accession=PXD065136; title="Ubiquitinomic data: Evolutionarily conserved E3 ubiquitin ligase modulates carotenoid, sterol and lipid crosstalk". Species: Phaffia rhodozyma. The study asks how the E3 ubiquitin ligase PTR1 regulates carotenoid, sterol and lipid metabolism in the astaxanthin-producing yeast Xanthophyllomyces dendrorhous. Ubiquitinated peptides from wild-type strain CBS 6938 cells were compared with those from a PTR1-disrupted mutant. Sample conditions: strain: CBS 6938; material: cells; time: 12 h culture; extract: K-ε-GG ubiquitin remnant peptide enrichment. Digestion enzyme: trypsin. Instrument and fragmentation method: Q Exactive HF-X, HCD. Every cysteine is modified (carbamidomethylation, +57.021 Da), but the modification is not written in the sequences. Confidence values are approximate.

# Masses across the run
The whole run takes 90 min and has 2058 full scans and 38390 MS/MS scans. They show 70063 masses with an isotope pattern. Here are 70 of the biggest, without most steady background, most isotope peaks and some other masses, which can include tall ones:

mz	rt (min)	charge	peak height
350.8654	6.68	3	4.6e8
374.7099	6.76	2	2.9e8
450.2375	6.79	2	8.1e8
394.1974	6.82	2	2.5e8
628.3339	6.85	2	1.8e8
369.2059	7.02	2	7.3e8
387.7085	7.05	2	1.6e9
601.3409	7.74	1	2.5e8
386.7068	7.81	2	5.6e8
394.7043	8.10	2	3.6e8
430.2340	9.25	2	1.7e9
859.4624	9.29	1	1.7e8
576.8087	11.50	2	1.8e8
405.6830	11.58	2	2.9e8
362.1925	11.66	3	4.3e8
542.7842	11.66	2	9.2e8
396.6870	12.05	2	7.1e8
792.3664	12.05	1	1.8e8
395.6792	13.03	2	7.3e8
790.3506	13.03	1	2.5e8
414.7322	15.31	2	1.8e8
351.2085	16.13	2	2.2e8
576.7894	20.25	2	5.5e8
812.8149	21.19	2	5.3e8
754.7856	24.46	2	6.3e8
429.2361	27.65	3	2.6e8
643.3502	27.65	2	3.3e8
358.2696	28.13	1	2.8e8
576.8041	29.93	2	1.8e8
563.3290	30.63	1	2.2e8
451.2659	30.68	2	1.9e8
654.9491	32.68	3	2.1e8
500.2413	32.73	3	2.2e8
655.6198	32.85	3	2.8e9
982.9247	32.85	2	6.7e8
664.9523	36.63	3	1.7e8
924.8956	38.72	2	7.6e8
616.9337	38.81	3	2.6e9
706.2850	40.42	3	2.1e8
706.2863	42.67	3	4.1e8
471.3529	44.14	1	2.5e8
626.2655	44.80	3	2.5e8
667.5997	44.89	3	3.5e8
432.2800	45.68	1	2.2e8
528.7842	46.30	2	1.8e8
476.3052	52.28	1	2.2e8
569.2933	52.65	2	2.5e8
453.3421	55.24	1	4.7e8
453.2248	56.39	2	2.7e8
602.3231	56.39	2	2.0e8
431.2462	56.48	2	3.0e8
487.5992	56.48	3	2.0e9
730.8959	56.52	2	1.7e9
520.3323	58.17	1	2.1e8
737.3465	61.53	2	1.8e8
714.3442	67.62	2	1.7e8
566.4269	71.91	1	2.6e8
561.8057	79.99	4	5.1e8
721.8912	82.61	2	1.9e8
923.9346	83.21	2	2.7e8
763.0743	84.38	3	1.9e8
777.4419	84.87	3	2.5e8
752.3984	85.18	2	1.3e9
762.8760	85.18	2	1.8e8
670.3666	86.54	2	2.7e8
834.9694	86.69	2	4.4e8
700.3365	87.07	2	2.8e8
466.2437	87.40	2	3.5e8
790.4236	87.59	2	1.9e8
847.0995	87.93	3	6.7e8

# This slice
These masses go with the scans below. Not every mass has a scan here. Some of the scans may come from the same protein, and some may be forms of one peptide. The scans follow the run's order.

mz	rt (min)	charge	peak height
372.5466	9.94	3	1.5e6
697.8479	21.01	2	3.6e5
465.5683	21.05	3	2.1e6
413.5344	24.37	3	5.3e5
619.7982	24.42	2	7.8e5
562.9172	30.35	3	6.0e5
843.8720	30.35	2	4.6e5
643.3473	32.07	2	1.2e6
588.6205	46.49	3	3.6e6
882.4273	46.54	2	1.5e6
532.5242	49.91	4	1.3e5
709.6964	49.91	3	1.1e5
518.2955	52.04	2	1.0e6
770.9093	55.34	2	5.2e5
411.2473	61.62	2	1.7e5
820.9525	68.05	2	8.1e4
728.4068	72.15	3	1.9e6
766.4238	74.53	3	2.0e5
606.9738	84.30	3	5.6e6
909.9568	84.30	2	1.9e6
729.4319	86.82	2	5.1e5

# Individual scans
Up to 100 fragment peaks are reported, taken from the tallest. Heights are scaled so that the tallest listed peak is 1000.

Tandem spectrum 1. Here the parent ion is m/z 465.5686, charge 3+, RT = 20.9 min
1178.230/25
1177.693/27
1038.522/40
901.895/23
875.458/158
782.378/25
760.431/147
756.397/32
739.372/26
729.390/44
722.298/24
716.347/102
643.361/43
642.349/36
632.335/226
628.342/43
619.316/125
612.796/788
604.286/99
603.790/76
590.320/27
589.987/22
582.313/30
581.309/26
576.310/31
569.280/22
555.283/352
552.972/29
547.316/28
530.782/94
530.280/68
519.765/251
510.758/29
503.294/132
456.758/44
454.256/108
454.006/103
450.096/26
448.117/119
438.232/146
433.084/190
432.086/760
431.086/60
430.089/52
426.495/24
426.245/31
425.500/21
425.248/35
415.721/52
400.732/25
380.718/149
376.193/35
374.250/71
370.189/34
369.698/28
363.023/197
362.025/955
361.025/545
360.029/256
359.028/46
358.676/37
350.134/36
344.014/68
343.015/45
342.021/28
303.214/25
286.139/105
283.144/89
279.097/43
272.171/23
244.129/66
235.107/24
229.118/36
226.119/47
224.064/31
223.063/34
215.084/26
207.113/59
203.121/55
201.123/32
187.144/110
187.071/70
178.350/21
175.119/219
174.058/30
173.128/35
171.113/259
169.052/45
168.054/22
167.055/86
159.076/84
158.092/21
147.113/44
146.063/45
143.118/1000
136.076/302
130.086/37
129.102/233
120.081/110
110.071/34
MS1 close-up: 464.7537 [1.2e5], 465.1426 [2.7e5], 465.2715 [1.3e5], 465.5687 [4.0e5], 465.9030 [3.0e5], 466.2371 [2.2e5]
Peptide call: GLDAYDKEEAKR
Match probability: 99%
Peak labels: y1+ +R 175.119, y2+ +K 303.214, y3+ +A 374.250, y4+ +E 503.294, y5+ +E 632.335, y6+ +K 760.431, y6++ 380.718, y7+ +D 875.458, y7++ 438.232, y8+ +Y 1038.522, y8++ 519.765, y9++ +A 555.283, y10++ +D 612.796, b2+ +GL 171.113, b3+ +D 286.139, y1-NH3+ 158.092, y8-H2O++ 510.758, y10-H2O++ 603.790, y10-NH3++ 604.286, a2+ 143.118, internal DA-CO 159.076, internal DA 187.071, internal LD-CO 201.123, internal AY-CO 207.113, internal LD 229.118, internal AY 235.107, internal DK 244.129, internal YD 279.097, internal DAY 350.134, immonium Y 136.076

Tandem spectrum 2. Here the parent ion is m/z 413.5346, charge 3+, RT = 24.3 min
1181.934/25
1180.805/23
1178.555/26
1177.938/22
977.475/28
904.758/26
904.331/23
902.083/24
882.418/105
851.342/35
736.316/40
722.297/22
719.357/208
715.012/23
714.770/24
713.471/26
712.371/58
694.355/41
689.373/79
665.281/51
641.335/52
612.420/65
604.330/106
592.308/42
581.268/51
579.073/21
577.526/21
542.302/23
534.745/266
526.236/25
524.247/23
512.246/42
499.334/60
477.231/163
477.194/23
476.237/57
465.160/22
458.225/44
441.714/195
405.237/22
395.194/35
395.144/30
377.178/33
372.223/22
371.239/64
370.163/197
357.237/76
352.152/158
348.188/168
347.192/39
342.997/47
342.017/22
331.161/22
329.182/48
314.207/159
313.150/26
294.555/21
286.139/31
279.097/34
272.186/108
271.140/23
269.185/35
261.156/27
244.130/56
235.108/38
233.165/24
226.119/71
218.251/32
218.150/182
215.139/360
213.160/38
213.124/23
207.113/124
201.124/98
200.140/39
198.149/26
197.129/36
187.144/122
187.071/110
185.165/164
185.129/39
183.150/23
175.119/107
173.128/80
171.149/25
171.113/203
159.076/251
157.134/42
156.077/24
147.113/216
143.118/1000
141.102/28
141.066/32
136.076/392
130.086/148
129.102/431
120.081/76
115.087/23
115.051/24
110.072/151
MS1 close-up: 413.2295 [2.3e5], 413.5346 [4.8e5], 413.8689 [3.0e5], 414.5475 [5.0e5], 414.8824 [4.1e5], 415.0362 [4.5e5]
Against scan 1, the neutral mass is about 156.10 Da lighter. Recurring here: that scan's b2+ and b3+. Shifted by that mass: that scan's y2+ to 147.113 (y1+ here), y3+ to 218.150 (y2+ here), y4+ to 347.192 (y3+ here), y5+ to 476.237 (y4+ here), y6+ to 604.330 (y5+ here).
Peptide call: GLDAYDKEEAK
Match probability: 99%
Peak labels: y1+ +K 147.113, y2+ +A 218.150, y3+ +E 347.192, y4+ +E 476.237, y5+ +K 604.330, y6+ +D 719.357, y7+ +Y 882.418, y7++ 441.714, y8++ +A 477.231, y9++ +D 534.745, b2+ +GL 171.113, b3+ +D 286.139, y1-H2O+ 129.102, y1-NH3+ 130.086, y2-H2O+ 200.140, y2-NH3+ 201.124, y3-H2O+ 329.182, y4-H2O+ 458.225, y9-NH3++ 526.236, a2+ 143.118, internal DA-CO 159.076, internal DA 187.071, internal AY-CO 207.113, internal AY 235.108, internal DK 244.130, internal YD 279.097, internal DAYD 465.160, immonium Y 136.076

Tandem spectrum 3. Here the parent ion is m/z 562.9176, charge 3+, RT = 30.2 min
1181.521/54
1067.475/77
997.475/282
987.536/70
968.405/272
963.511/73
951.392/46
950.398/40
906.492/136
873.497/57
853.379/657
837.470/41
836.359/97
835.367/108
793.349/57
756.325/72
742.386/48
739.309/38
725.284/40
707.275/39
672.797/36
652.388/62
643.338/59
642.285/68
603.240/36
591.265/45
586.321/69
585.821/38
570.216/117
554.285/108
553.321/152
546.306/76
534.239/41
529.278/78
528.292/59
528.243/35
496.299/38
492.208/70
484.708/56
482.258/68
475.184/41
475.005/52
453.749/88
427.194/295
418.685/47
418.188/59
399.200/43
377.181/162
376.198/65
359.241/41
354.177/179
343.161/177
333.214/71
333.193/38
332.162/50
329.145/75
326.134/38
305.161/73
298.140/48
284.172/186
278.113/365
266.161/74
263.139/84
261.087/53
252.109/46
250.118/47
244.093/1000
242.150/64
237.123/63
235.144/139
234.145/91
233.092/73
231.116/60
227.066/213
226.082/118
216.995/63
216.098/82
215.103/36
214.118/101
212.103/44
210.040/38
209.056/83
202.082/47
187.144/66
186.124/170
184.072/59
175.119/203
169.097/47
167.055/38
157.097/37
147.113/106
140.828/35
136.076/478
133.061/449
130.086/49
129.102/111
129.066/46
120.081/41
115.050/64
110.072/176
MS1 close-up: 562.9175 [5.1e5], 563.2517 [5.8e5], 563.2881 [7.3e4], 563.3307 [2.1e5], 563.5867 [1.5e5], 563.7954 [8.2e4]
Peptide call: DQVYNVDPNNEDHK
Match probability: 99%
Peak labels: y1+ +K 147.113, y2+ +H 284.172, y3+ +D 399.200, y4+ +E 528.243, y5+ +N 642.285, y6+ +N 756.325, y7+ +P 853.379, y7++ 427.194, y8+ +D 968.405, y8++ 484.708, y9+ +V 1067.475, y9++ 534.239, y10+ +N 1181.521, y10++ 591.265, y11++ +Y 672.797, b2+ +DQ 244.093, b3+ +V 343.161, y1-H2O+ 129.102, y1-NH3+ 130.086, y2-H2O+ 266.161, y7-H2O+ 835.367, y7-NH3+ 836.359, y7-H2O++ 418.188, y7-NH3++ 418.685, y8-H2O+ 950.398, b2-H2O+ 226.082, b2-NH3+ 227.066, b3-NH3+ 326.134, b5-NH3+ 603.240, a2+ 216.098, internal NV-CO 186.124, internal PN 212.103, internal NV 214.118, internal VD 215.103, internal VY-CO 235.144, internal YN-CO 250.118, internal VY 263.139, internal YN 278.113, internal NVD 329.145, internal VYN 377.181, internal YNVD 492.208, internal PNNED 570.216, internal PNNEDH 707.275, immonium H 110.072, immonium Y 136.076

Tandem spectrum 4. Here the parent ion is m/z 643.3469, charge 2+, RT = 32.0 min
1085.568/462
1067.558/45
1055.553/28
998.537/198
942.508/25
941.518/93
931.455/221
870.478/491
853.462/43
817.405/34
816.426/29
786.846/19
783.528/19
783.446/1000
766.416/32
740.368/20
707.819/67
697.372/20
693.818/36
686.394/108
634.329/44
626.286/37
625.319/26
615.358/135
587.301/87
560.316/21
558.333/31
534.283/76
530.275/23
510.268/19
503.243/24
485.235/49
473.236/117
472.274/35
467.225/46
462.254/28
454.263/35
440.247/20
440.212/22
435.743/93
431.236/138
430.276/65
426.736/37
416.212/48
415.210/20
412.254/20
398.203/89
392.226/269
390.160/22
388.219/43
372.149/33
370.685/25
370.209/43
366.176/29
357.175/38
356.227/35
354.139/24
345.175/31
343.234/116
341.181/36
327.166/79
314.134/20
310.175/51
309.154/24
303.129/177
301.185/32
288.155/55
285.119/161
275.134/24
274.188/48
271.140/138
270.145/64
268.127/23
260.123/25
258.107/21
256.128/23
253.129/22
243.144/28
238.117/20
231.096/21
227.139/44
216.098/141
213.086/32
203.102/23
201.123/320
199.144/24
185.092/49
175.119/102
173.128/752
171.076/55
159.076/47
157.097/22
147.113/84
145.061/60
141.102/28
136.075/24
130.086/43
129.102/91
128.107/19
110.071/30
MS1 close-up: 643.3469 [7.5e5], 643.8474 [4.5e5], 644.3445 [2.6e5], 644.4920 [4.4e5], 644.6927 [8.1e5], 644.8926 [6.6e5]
Peptide call: SISGASPAGQGVVR
Match probability: 99%
Peak labels: y1+ +R 175.119, y2+ +V 274.188, y4+ +GV 430.276, y5+ +Q 558.333, y6+ +G 615.358, y7+ +A 686.394, y8+ +P 783.446, y8++ 392.226, y9+ +S 870.478, y9++ 435.743, y10+ +A 941.518, y11+ +G 998.537, y12+ +S 1085.568, b2+ +SI 201.123, b3+ +S 288.155, b4+ +G 345.175, b5+ +A 416.212, b6+ +S 503.243, y3-NH3+ 356.227, y8-NH3+ 766.416, y9-H2O++ 426.736, y10-H2O++ 462.254, y12-H2O+ 1067.558, y12-H2O++ 534.283, b3-H2O+ 270.145, b4-H2O+ 327.166, b5-H2O+ 398.203, b6-H2O+ 485.235, a2+ 173.128, a5+ 388.219, internal GV-CO 129.102, internal SG 145.061, internal GV 157.097, internal AS 159.076, internal SP 185.092, internal VV 199.144, internal SGA 216.098, internal ASP-H2O 238.117, internal ASP 256.128, internal SGAS 303.129, internal PAGQGV 510.268

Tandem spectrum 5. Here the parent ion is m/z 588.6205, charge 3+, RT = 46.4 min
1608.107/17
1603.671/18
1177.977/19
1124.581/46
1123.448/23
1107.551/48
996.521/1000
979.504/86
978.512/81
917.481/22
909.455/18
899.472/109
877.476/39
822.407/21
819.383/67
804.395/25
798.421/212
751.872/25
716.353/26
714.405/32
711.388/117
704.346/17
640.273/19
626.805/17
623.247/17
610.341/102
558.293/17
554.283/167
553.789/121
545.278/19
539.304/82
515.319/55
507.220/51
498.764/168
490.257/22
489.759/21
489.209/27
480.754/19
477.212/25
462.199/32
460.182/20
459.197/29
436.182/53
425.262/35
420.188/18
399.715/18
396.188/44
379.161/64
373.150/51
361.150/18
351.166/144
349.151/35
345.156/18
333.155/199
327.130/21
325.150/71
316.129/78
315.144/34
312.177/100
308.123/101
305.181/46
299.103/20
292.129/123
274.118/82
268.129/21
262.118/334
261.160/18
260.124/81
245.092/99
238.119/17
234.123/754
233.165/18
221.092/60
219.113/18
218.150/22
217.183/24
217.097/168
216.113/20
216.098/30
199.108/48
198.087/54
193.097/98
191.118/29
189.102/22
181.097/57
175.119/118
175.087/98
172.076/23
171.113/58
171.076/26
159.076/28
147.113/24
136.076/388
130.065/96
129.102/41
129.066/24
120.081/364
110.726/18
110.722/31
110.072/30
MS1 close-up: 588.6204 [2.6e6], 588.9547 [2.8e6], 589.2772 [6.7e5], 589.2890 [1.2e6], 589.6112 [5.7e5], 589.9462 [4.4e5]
Peptide call: NFASGYQPTSTANIHR
Match probability: 99%
Peak labels: y1+ +R 175.119, y2+ +H 312.177, y3+ +I 425.262, y4+ +N 539.304, y5+ +A 610.341, y6+ +T 711.388, y7+ +S 798.421, y7++ 399.715, y8+ +T 899.472, y9+ +P 996.521, y9++ 498.764, y10+ +Q 1124.581, y13++ +SGY 716.353, y14++ +A 751.872, b2+ +NF 262.118, b3+ +A 333.155, b4+ +S 420.188, b5+ +G 477.212, b6+ +Y 640.273, y9-H2O+ 978.512, y9-NH3+ 979.504, y9-H2O++ 489.759, y10-NH3+ 1107.551, y10-H2O++ 553.789, y10-NH3++ 554.283, b2-NH3+ 245.092, b3-H2O+ 315.144, b3-NH3+ 316.129, b5-H2O+ 459.197, b5-NH3+ 460.182, b6-NH3+ 623.247, a2+ 234.123, internal AS 159.076, internal PT-CO 171.113, internal PT-H2O 181.097, internal FA-CO 191.118, internal GY-CO 193.097, internal ASG-H2O 198.087, internal PT 199.108, internal ASG 216.098, internal FA 219.113, internal GY 221.092, internal STA 260.124, internal YQ 292.129, internal SGY 308.123, internal GYQ 349.151, internal ASGY 379.161, internal SGYQ 436.182, immonium H 110.072, immonium F 120.081, immonium Y 136.076, y9-H2O++ M+1 490.257

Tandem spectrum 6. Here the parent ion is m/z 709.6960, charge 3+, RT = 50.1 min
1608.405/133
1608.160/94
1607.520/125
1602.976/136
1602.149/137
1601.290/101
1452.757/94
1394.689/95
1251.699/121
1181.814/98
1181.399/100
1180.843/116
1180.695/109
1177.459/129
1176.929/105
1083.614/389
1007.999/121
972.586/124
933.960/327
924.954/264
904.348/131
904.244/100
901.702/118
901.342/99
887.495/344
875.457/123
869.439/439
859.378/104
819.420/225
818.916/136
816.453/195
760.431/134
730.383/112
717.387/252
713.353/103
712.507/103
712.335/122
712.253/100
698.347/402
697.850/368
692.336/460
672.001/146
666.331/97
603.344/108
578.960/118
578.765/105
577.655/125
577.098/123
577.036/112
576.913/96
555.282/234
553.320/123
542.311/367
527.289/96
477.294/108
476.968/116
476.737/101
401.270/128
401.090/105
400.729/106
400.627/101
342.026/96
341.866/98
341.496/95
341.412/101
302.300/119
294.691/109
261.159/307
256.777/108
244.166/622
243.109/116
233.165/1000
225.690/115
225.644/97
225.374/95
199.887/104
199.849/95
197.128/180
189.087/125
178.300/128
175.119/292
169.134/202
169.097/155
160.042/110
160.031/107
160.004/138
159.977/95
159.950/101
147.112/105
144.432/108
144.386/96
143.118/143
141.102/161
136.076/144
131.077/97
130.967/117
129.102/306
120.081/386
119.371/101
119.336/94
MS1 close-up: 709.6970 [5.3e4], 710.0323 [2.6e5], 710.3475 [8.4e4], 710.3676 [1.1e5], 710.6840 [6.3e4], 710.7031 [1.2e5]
Compared with scan 1, the neutral mass is about 732.38 Da heavier. The peaks in common include scan 1's y1+, y6+, y7+ and y9++.
Peptide call: LFETK(gg)GLDAYDKEEAKR
Match probability: 99%
Peak labels: y1+ +R 175.119, y6+ 760.431, y7+ +D 875.457, y9++ +AY 555.282, y12+ +GLD 1394.689, y12++ 697.850, y13++ +K(gg) 818.916, y14++ +T 869.439, y15++ +E 933.960, y16+++ +F 672.001, b2+ +LF 261.159, y15-H2O++ 924.954, a2+ 233.165, immonium F 120.081, immonium Y 136.076, y12++ M+1 698.347, y13++ M+1 819.420

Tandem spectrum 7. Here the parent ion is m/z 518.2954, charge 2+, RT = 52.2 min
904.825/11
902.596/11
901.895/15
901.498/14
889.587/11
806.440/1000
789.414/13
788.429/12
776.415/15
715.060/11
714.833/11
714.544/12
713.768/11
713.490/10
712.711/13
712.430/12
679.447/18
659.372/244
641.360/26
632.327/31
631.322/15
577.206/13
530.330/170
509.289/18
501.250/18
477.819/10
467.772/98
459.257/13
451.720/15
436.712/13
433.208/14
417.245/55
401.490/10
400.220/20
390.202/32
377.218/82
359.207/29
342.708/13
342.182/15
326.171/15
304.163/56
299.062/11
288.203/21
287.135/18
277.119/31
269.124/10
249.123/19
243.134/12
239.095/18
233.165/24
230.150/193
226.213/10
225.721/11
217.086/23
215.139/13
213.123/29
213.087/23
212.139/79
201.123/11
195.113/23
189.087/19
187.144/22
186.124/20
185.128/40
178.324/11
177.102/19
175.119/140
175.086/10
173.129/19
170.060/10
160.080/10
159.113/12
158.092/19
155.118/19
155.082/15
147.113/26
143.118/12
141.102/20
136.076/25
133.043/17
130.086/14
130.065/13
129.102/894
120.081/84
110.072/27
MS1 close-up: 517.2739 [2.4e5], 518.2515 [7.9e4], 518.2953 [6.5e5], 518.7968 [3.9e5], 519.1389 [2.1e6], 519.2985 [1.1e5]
Peptide call: TKFELLER
Match probability: 99%
Peak labels: y1+ +R 175.119, y2+ +E 304.163, y3+ +L 417.245, y4+ +L 530.330, y5+ +E 659.372, y6+ +F 806.440, y7++ +K 467.772, b2+ +TK 230.150, b3+ +F 377.218, y1-NH3+ 158.092, y2-NH3+ 287.135, y3-NH3+ 400.220, y5-H2O+ 641.360, y6-H2O+ 788.429, y6-NH3+ 789.414, y7-NH3++ 459.257, b2-H2O+ 212.139, b2-NH3+ 213.123, b3-H2O+ 359.207, precursor-H2O++ 509.289, internal EL-CO 215.139, internal EL 243.134, internal FE-CO 249.123, internal FE 277.119, internal FEL 390.202, immonium F 120.081

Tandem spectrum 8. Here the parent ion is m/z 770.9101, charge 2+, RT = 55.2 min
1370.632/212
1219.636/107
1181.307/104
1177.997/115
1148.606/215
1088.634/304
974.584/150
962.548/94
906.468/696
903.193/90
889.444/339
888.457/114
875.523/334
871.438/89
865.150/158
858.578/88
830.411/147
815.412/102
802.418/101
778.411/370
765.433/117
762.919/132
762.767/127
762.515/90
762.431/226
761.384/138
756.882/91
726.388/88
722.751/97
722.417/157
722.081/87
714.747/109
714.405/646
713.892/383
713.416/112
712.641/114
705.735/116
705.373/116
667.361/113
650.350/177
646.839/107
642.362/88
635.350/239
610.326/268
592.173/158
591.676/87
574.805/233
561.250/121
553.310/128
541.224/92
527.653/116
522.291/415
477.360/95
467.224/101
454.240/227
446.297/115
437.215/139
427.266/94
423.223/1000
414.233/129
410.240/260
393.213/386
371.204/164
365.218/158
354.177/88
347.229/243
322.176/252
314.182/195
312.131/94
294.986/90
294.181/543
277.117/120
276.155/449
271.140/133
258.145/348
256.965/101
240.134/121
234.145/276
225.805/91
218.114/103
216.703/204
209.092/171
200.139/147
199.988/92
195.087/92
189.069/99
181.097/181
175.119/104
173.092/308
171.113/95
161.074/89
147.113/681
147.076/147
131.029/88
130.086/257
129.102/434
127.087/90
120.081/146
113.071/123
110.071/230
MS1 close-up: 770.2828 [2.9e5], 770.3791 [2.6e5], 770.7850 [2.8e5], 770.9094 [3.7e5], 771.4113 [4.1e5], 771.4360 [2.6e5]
Peptide call: (pyro)-QPLAK(gg)QQQVFEK
Match probability: 99%
Peak labels: y1+ +K 147.113, y2+ +E 276.155, y3+ +F 423.223, y4+ +V 522.291, y5+ +Q 650.350, y6+ +Q 778.411, y7+ +Q 906.468, y8+ +K(gg) 1148.606, y8++ 574.805, y9+ +A 1219.636, y9++ 610.326, b2+ +(pyro)-QP 209.092, b3+ +L 322.176, b4+ +A 393.213, b5+ +K(gg) 635.350, y1-H2O+ 129.102, y1-NH3+ 130.086, y2-H2O+ 258.145, y6-NH3+ 761.384, y7-H2O+ 888.457, y7-NH3+ 889.444, a2+ 181.097, a3+ 294.181, a4+ 365.218, internal FE 277.117, internal AK(gg) 314.182, internal K(gg)Q 371.204, internal LAK(gg) 427.266, immonium F 120.081

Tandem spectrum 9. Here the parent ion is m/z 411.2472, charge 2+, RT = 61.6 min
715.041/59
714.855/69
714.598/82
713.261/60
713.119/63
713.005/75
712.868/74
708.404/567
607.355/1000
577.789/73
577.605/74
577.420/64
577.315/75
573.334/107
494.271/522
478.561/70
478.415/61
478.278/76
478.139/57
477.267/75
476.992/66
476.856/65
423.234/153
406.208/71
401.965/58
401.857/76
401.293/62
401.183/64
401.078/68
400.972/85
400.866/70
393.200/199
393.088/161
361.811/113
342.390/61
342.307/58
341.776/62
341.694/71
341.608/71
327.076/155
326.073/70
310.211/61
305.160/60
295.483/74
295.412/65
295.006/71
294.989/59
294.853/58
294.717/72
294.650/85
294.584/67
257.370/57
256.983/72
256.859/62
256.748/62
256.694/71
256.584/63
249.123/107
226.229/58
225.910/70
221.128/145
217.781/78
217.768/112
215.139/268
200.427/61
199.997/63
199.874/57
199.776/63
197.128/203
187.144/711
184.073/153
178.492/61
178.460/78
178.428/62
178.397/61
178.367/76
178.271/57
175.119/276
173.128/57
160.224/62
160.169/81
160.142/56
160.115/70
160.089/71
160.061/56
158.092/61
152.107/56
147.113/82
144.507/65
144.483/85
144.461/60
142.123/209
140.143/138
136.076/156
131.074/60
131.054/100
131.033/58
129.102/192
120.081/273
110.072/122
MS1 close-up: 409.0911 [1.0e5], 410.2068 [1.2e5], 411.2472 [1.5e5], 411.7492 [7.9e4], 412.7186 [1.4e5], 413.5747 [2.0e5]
Peptide call: ITLATFR
Match probability: 99%
Peak labels: y1+ +R 175.119, y3+ +TF 423.234, y4+ +A 494.271, y5+ +L 607.355, y6+ +T 708.404, b2+ +IT 215.139, y1-NH3+ 158.092, y2-NH3+ 305.160, y3-NH3+ 406.208, b2-H2O+ 197.128, b3-H2O+ 310.211, a2+ 187.144, immonium F 120.081

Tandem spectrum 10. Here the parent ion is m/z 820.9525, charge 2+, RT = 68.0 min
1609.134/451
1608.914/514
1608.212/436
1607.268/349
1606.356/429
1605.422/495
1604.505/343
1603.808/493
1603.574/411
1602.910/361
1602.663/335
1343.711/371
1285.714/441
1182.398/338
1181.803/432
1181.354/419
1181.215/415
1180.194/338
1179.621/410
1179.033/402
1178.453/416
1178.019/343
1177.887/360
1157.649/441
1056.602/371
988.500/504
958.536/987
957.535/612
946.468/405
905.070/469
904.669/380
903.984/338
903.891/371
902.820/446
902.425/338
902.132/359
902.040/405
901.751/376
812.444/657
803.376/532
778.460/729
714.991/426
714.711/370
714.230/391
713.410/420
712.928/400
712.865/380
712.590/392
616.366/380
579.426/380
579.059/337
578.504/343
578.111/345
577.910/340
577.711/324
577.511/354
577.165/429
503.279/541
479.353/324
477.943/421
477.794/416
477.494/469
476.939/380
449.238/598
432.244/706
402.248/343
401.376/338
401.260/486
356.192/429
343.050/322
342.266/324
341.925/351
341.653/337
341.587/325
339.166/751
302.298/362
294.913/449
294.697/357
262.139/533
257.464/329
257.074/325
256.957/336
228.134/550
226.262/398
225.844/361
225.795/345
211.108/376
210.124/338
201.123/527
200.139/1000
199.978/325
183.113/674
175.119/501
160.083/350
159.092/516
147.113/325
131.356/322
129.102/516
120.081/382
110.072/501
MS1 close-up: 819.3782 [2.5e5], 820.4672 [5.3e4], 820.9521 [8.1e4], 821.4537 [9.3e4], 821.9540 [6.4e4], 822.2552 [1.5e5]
Peptide call: QVQQTVNVQLAGLDK
Match probability: 99%
Peak labels: y1+ +K 147.113, y2+ +D 262.139, y4+ +GL 432.244, y5+ +A 503.279, y6+ +L 616.366, y9+ +NVQ 957.535, y10+ +V 1056.602, y11+ +T 1157.649, y12+ +Q 1285.714, b2+ +QV 228.134, b3+ +Q 356.192, y1-H2O+ 129.102, b2-H2O+ 210.124, b2-NH3+ 211.108, b3-NH3+ 339.166, a2+ 200.139, precursor-NH3++ 812.444

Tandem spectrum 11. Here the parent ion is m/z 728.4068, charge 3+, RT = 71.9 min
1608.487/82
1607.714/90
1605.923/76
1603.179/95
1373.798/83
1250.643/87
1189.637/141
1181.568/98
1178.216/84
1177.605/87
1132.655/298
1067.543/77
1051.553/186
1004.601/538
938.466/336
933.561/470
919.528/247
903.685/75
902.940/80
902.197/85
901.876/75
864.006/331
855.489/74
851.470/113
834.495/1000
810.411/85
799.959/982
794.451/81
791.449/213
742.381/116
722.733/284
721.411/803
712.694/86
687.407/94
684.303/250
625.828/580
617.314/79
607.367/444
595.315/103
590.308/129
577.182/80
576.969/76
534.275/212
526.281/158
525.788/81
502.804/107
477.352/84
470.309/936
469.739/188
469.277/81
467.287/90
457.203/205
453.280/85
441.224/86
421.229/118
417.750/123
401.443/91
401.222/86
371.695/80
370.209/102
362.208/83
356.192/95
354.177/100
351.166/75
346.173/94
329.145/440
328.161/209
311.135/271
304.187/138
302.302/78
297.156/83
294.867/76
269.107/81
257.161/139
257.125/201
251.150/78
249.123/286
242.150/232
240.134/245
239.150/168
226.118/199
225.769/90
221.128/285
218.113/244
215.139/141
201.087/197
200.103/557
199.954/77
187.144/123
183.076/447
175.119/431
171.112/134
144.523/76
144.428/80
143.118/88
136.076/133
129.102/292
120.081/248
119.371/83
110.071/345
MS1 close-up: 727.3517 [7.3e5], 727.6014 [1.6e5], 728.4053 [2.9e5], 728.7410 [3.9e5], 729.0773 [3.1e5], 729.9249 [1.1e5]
Peptide call: (ac)-SAQQKPQAGLQAVLNHPVVR
Match probability: 99%
Peak labels: y1+ +R 175.119, y4+ +PVV 470.309, y5+ +H 607.367, y5++ 304.187, y6+ +N 721.411, y7+ +L 834.495, y7++ 417.750, y8+ +V 933.561, y8++ 467.287, y9+ +A 1004.601, y9++ 502.804, y10+ +Q 1132.655, y13+ +AGL 1373.798, y13++ 687.407, y15++ +PQ 799.959, y16++ +K 864.006, b2+ +(ac)-SA 201.087, b3+ +Q 329.145, b4+ +Q 457.203, b7+ +KPQ 810.411, b8++ +A 441.224, b9+ +G 938.466, b9++ 469.739, b10+ +L 1051.553, b10++ 526.281, b11++ +Q 590.308, b12+ +A 1250.643, b12++ 625.828, y2-NH3+ 257.161, y4-NH3+ 453.280, y15-NH3++ 791.449, y16-NH3++ 855.489, y17-NH3++ 919.528, b2-H2O+ 183.076, b3-H2O+ 311.135, b12-NH3++ 617.314, precursor-NH3+++ 722.733, internal GL-CO 143.118, internal GL 171.112, internal AQ 200.103, internal PQ 226.118, internal LQ 242.150, internal QQ 257.125, internal PQA 297.156, internal AQQ 328.161, internal PQAG 354.177, internal QAGL 370.209, immonium H 110.071

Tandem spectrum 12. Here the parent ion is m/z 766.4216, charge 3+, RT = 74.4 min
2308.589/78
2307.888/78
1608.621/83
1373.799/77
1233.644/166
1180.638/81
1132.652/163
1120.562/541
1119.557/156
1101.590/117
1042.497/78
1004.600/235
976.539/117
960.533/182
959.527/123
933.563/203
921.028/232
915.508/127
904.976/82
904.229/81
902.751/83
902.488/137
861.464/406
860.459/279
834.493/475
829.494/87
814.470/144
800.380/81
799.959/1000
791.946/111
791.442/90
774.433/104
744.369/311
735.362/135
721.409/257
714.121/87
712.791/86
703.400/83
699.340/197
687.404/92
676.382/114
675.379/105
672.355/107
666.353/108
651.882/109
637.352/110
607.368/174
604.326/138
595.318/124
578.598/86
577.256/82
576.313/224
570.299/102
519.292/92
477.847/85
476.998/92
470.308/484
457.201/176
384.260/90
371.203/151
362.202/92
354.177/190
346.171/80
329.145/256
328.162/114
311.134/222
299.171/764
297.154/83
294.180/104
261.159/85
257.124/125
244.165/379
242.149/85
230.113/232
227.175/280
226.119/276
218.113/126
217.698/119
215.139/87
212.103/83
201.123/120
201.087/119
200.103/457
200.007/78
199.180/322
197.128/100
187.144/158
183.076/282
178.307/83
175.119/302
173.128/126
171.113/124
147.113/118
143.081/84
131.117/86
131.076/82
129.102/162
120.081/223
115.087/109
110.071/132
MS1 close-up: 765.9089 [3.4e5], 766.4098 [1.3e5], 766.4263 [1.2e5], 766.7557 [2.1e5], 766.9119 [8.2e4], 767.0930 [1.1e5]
Compared with scan 11, the neutral mass is about 114.04 Da heavier. Shared peaks include scan 11's y6+, y7+, y8+, y9+, y10+, y13+, y13++ and y15++. Moved by the same mass, divided by the ion's charge: that scan's y16++ to 921.028.
Peptide call: (ac)-SAQQK(gg)PQAGLQAVLNHPVVR
Match probability: 99%
Peak labels: y1+ +R 175.119, y4+ +PVV 470.308, y5+ +H 607.368, y6+ +N 721.409, y7+ +L 834.493, y8+ +V 933.563, y9+ +A 1004.600, y10+ +Q 1132.652, y12++ +GL 651.882, y13+ +A 1373.799, y13++ 687.404, y15++ +PQ 799.959, y16++ +K(gg) 921.028, b2+ +(ac)-SA 201.087, b3+ +Q 329.145, b4+ +Q 457.201, b5+ +K(gg) 699.340, y15-NH3++ 791.442, y17-NH3++ 976.539, b2-H2O+ 183.076, b3-H2O+ 311.134, internal AGL 242.149, internal QAG 257.124, internal PQA 297.154, internal AQQ 328.162, internal PQAG 354.177, internal AQQK(gg) 570.299, internal PQAGLQ 595.318, immonium H 110.071, y15-NH3++ M+1 791.946
Probable second peptide in the scan: LGQICVGQVGPQFK/2 at m/z 765.91, with y1+ 147.113, b2+ 171.113, y2+ 294.180, b3+ 299.171, y4+ 519.292, y5+ 576.313, y6+ 675.379, y8+ 860.459, y9+ 959.527, y10+ 1119.557

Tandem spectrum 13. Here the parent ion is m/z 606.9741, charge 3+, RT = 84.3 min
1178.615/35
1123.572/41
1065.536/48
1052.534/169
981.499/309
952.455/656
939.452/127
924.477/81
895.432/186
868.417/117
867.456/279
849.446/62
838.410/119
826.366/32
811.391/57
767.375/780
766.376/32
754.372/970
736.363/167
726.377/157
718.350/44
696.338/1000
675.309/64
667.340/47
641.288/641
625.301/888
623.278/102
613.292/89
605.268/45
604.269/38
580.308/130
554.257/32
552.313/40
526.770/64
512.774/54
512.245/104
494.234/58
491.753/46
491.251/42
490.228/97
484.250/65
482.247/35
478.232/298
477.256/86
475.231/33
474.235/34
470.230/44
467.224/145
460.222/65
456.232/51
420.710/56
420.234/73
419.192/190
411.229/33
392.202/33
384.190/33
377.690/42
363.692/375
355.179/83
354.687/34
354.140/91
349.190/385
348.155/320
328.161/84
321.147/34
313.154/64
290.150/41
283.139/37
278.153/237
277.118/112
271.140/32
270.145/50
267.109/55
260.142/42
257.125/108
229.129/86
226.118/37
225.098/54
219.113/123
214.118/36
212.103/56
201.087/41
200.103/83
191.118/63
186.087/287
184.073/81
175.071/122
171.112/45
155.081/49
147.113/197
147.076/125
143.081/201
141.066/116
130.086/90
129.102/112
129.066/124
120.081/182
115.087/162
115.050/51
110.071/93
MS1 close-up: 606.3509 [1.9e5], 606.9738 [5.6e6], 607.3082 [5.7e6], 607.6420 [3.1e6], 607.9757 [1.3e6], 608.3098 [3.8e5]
Peptide call: SSLSHELIGGAAAFEAMK
Match probability: 99%
Peak labels: y1+ +K 147.113, y2+ +M 278.153, y3+ +A 349.190, y4+ +E 478.232, y5+ +F 625.301, y5++ 313.154, y6+ +A 696.338, y7+ +A 767.375, y7++ 384.190, y8+ +A 838.410, y9+ +G 895.432, y10+ +G 952.455, y11+ +I 1065.536, y12+ +L 1178.615, y15++ +SHE 766.376, b2+ +SS 175.071, b5+ +LSH 512.245, b6+ +E 641.288, b6++ 321.147, b7+ +L 754.372, b7++ 377.690, b8+ +I 867.456, b9+ +G 924.477, b10+ +G 981.499, b10++ 491.251, b11+ +A 1052.534, b11++ 526.770, b12+ +A 1123.572, y1-H2O+ 129.102, y1-NH3+ 130.086, y2-H2O+ 260.142, y4-H2O+ 460.222, b3-H2O+ 270.145, b5-H2O+ 494.234, b6-H2O+ 623.278, b7-H2O+ 736.363, b8-H2O+ 849.446, b10-H2O++ 482.247, a2+ 147.076, a5+ 484.250, a6+ 613.292, a7+ 726.377, internal GG 115.050, internal AA-CO 115.087, internal GA 129.066, internal AA 143.081, internal IG 171.112, internal GGA 186.087, internal AF-CO 191.118, internal GAA 200.103, internal EA 201.087, internal AAA 214.118, internal AF 219.113, internal SH 225.098, internal GGAA 257.125, internal HE 267.109, internal GAAA 271.140, internal FE 277.118, internal AAF 290.150, internal AFE 348.155, internal SHE 354.140, internal AAFE 419.192, internal LSHE 467.224, immonium H 110.071, immonium F 120.081, b10++ M+1 491.753

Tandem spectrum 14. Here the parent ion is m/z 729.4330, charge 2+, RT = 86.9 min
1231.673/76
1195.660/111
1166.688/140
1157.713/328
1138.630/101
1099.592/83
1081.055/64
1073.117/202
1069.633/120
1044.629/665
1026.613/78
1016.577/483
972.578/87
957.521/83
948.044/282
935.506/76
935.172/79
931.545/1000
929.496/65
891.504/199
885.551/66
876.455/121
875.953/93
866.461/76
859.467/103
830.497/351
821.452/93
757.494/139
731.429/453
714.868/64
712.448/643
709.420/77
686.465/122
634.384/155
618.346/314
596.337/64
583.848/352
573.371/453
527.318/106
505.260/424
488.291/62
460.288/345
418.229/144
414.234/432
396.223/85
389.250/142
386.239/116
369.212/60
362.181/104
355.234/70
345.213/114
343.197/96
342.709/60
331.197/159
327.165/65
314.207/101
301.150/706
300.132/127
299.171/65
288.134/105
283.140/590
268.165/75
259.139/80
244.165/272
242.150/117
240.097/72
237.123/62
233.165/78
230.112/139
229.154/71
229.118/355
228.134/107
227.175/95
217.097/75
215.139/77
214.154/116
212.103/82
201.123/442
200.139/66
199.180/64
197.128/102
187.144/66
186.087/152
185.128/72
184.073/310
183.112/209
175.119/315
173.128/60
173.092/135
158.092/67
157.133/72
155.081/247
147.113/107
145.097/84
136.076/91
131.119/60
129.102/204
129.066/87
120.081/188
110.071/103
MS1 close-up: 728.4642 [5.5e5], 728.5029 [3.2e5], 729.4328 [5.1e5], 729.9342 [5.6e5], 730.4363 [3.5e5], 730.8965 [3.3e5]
Peptide call: ATQLLTVLISSSPK
Match probability: 99%
Peak labels: y1+ +K 147.113, y2+ +P 244.165, y3+ +S 331.197, y4+ +S 418.229, y5+ +S 505.260, y6+ +I 618.346, y7+ +L 731.429, y8+ +V 830.497, y9+ +T 931.545, y10+ +L 1044.629, y11+ +L 1157.713, b2+ +AT 173.092, b3+ +Q 301.150, b4+ +L 414.234, b5+ +L 527.318, y1-H2O+ 129.102, y10-H2O+ 1026.613, y12-H2O++ 634.384, b2-H2O+ 155.081, b3-H2O+ 283.140, b4-H2O+ 396.223, b7-H2O+ 709.420, a2+ 145.097, a4+ 386.239, internal LTV 314.207, internal TQL 343.197, internal QLL 355.234

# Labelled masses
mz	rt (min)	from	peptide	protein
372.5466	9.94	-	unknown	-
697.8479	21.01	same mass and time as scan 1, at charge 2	GLDAYDKEEAKR	Phosphoglycerate mutase family (A0A0F7ST92)
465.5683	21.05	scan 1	GLDAYDKEEAKR	Phosphoglycerate mutase family (A0A0F7ST92)
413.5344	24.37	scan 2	GLDAYDKEEAK	Phosphoglycerate mutase family (A0A0F7ST92)
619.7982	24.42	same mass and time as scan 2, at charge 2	GLDAYDKEEAK	Phosphoglycerate mutase family (A0A0F7ST92)
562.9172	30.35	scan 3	DQVYNVDPNNEDHK	Phosphoglycerate mutase family (A0A0F7ST92)
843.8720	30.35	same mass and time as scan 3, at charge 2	DQVYNVDPNNEDHK	Phosphoglycerate mutase family (A0A0F7ST92)
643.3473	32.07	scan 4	SISGASPAGQGVVR	V-type proton ATPase subunit H (A0A0F7SGI7)
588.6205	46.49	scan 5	NFASGYQPTSTANIHR	Protein YOP1 (A0A0F7SNJ8)
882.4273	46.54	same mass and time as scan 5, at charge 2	NFASGYQPTSTANIHR	Protein YOP1 (A0A0F7SNJ8)
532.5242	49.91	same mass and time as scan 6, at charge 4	LFETK(gg)GLDAYDKEEAKR	Phosphoglycerate mutase family (A0A0F7ST92)
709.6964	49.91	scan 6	LFETK(gg)GLDAYDKEEAKR	Phosphoglycerate mutase family (A0A0F7ST92)
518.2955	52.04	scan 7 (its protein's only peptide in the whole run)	TKFELLER	Uncharacterized conserved protein (A0A0F7SGG3) (rests on one peptide)
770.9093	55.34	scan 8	(pyro)-QPLAK(gg)QQQVFEK	V-type proton ATPase subunit H (A0A0F7SGI7)
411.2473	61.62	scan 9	ITLATFR	V-type proton ATPase subunit H (A0A0F7SGI7)
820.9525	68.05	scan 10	QVQQTVNVQLAGLDK	Protein YOP1 (A0A0F7SNJ8)
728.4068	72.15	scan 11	(ac)-SAQQKPQAGLQAVLNHPVVR	Protein YOP1 (A0A0F7SNJ8)
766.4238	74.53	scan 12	(ac)-SAQQK(gg)PQAGLQAVLNHPVVR	Protein YOP1 (A0A0F7SNJ8)
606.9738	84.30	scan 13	SSLSHELIGGAAAFEAMK	Phosphoglycerate mutase family (A0A0F7ST92)
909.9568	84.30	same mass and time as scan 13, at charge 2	SSLSHELIGGAAAFEAMK	Phosphoglycerate mutase family (A0A0F7ST92)
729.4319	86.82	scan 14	ATQLLTVLISSSPK	V-type proton ATPase subunit H (A0A0F7SGI7)

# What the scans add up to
- Scans 1, 2, 3, 6 and 13: 5 peptides of Phosphoglycerate mutase family (A0A0F7ST92, Phaffia rhodozyma). These scans cover residues 10-41 and 74-90 of its 103 residues.
- Scans 4, 8, 9 and 14: 4 peptides of V-type proton ATPase subunit H (A0A0F7SGI7, Phaffia rhodozyma). These scans cover residues 49-60, 133-146, 212-225 and 277-283 of its 452 residues.
- Scans 5, 10, 11 and 12: 3 peptides of Protein YOP1 (A0A0F7SNJ8, Phaffia rhodozyma). These scans cover residues 2-36 and 176-191 of its 193 residues.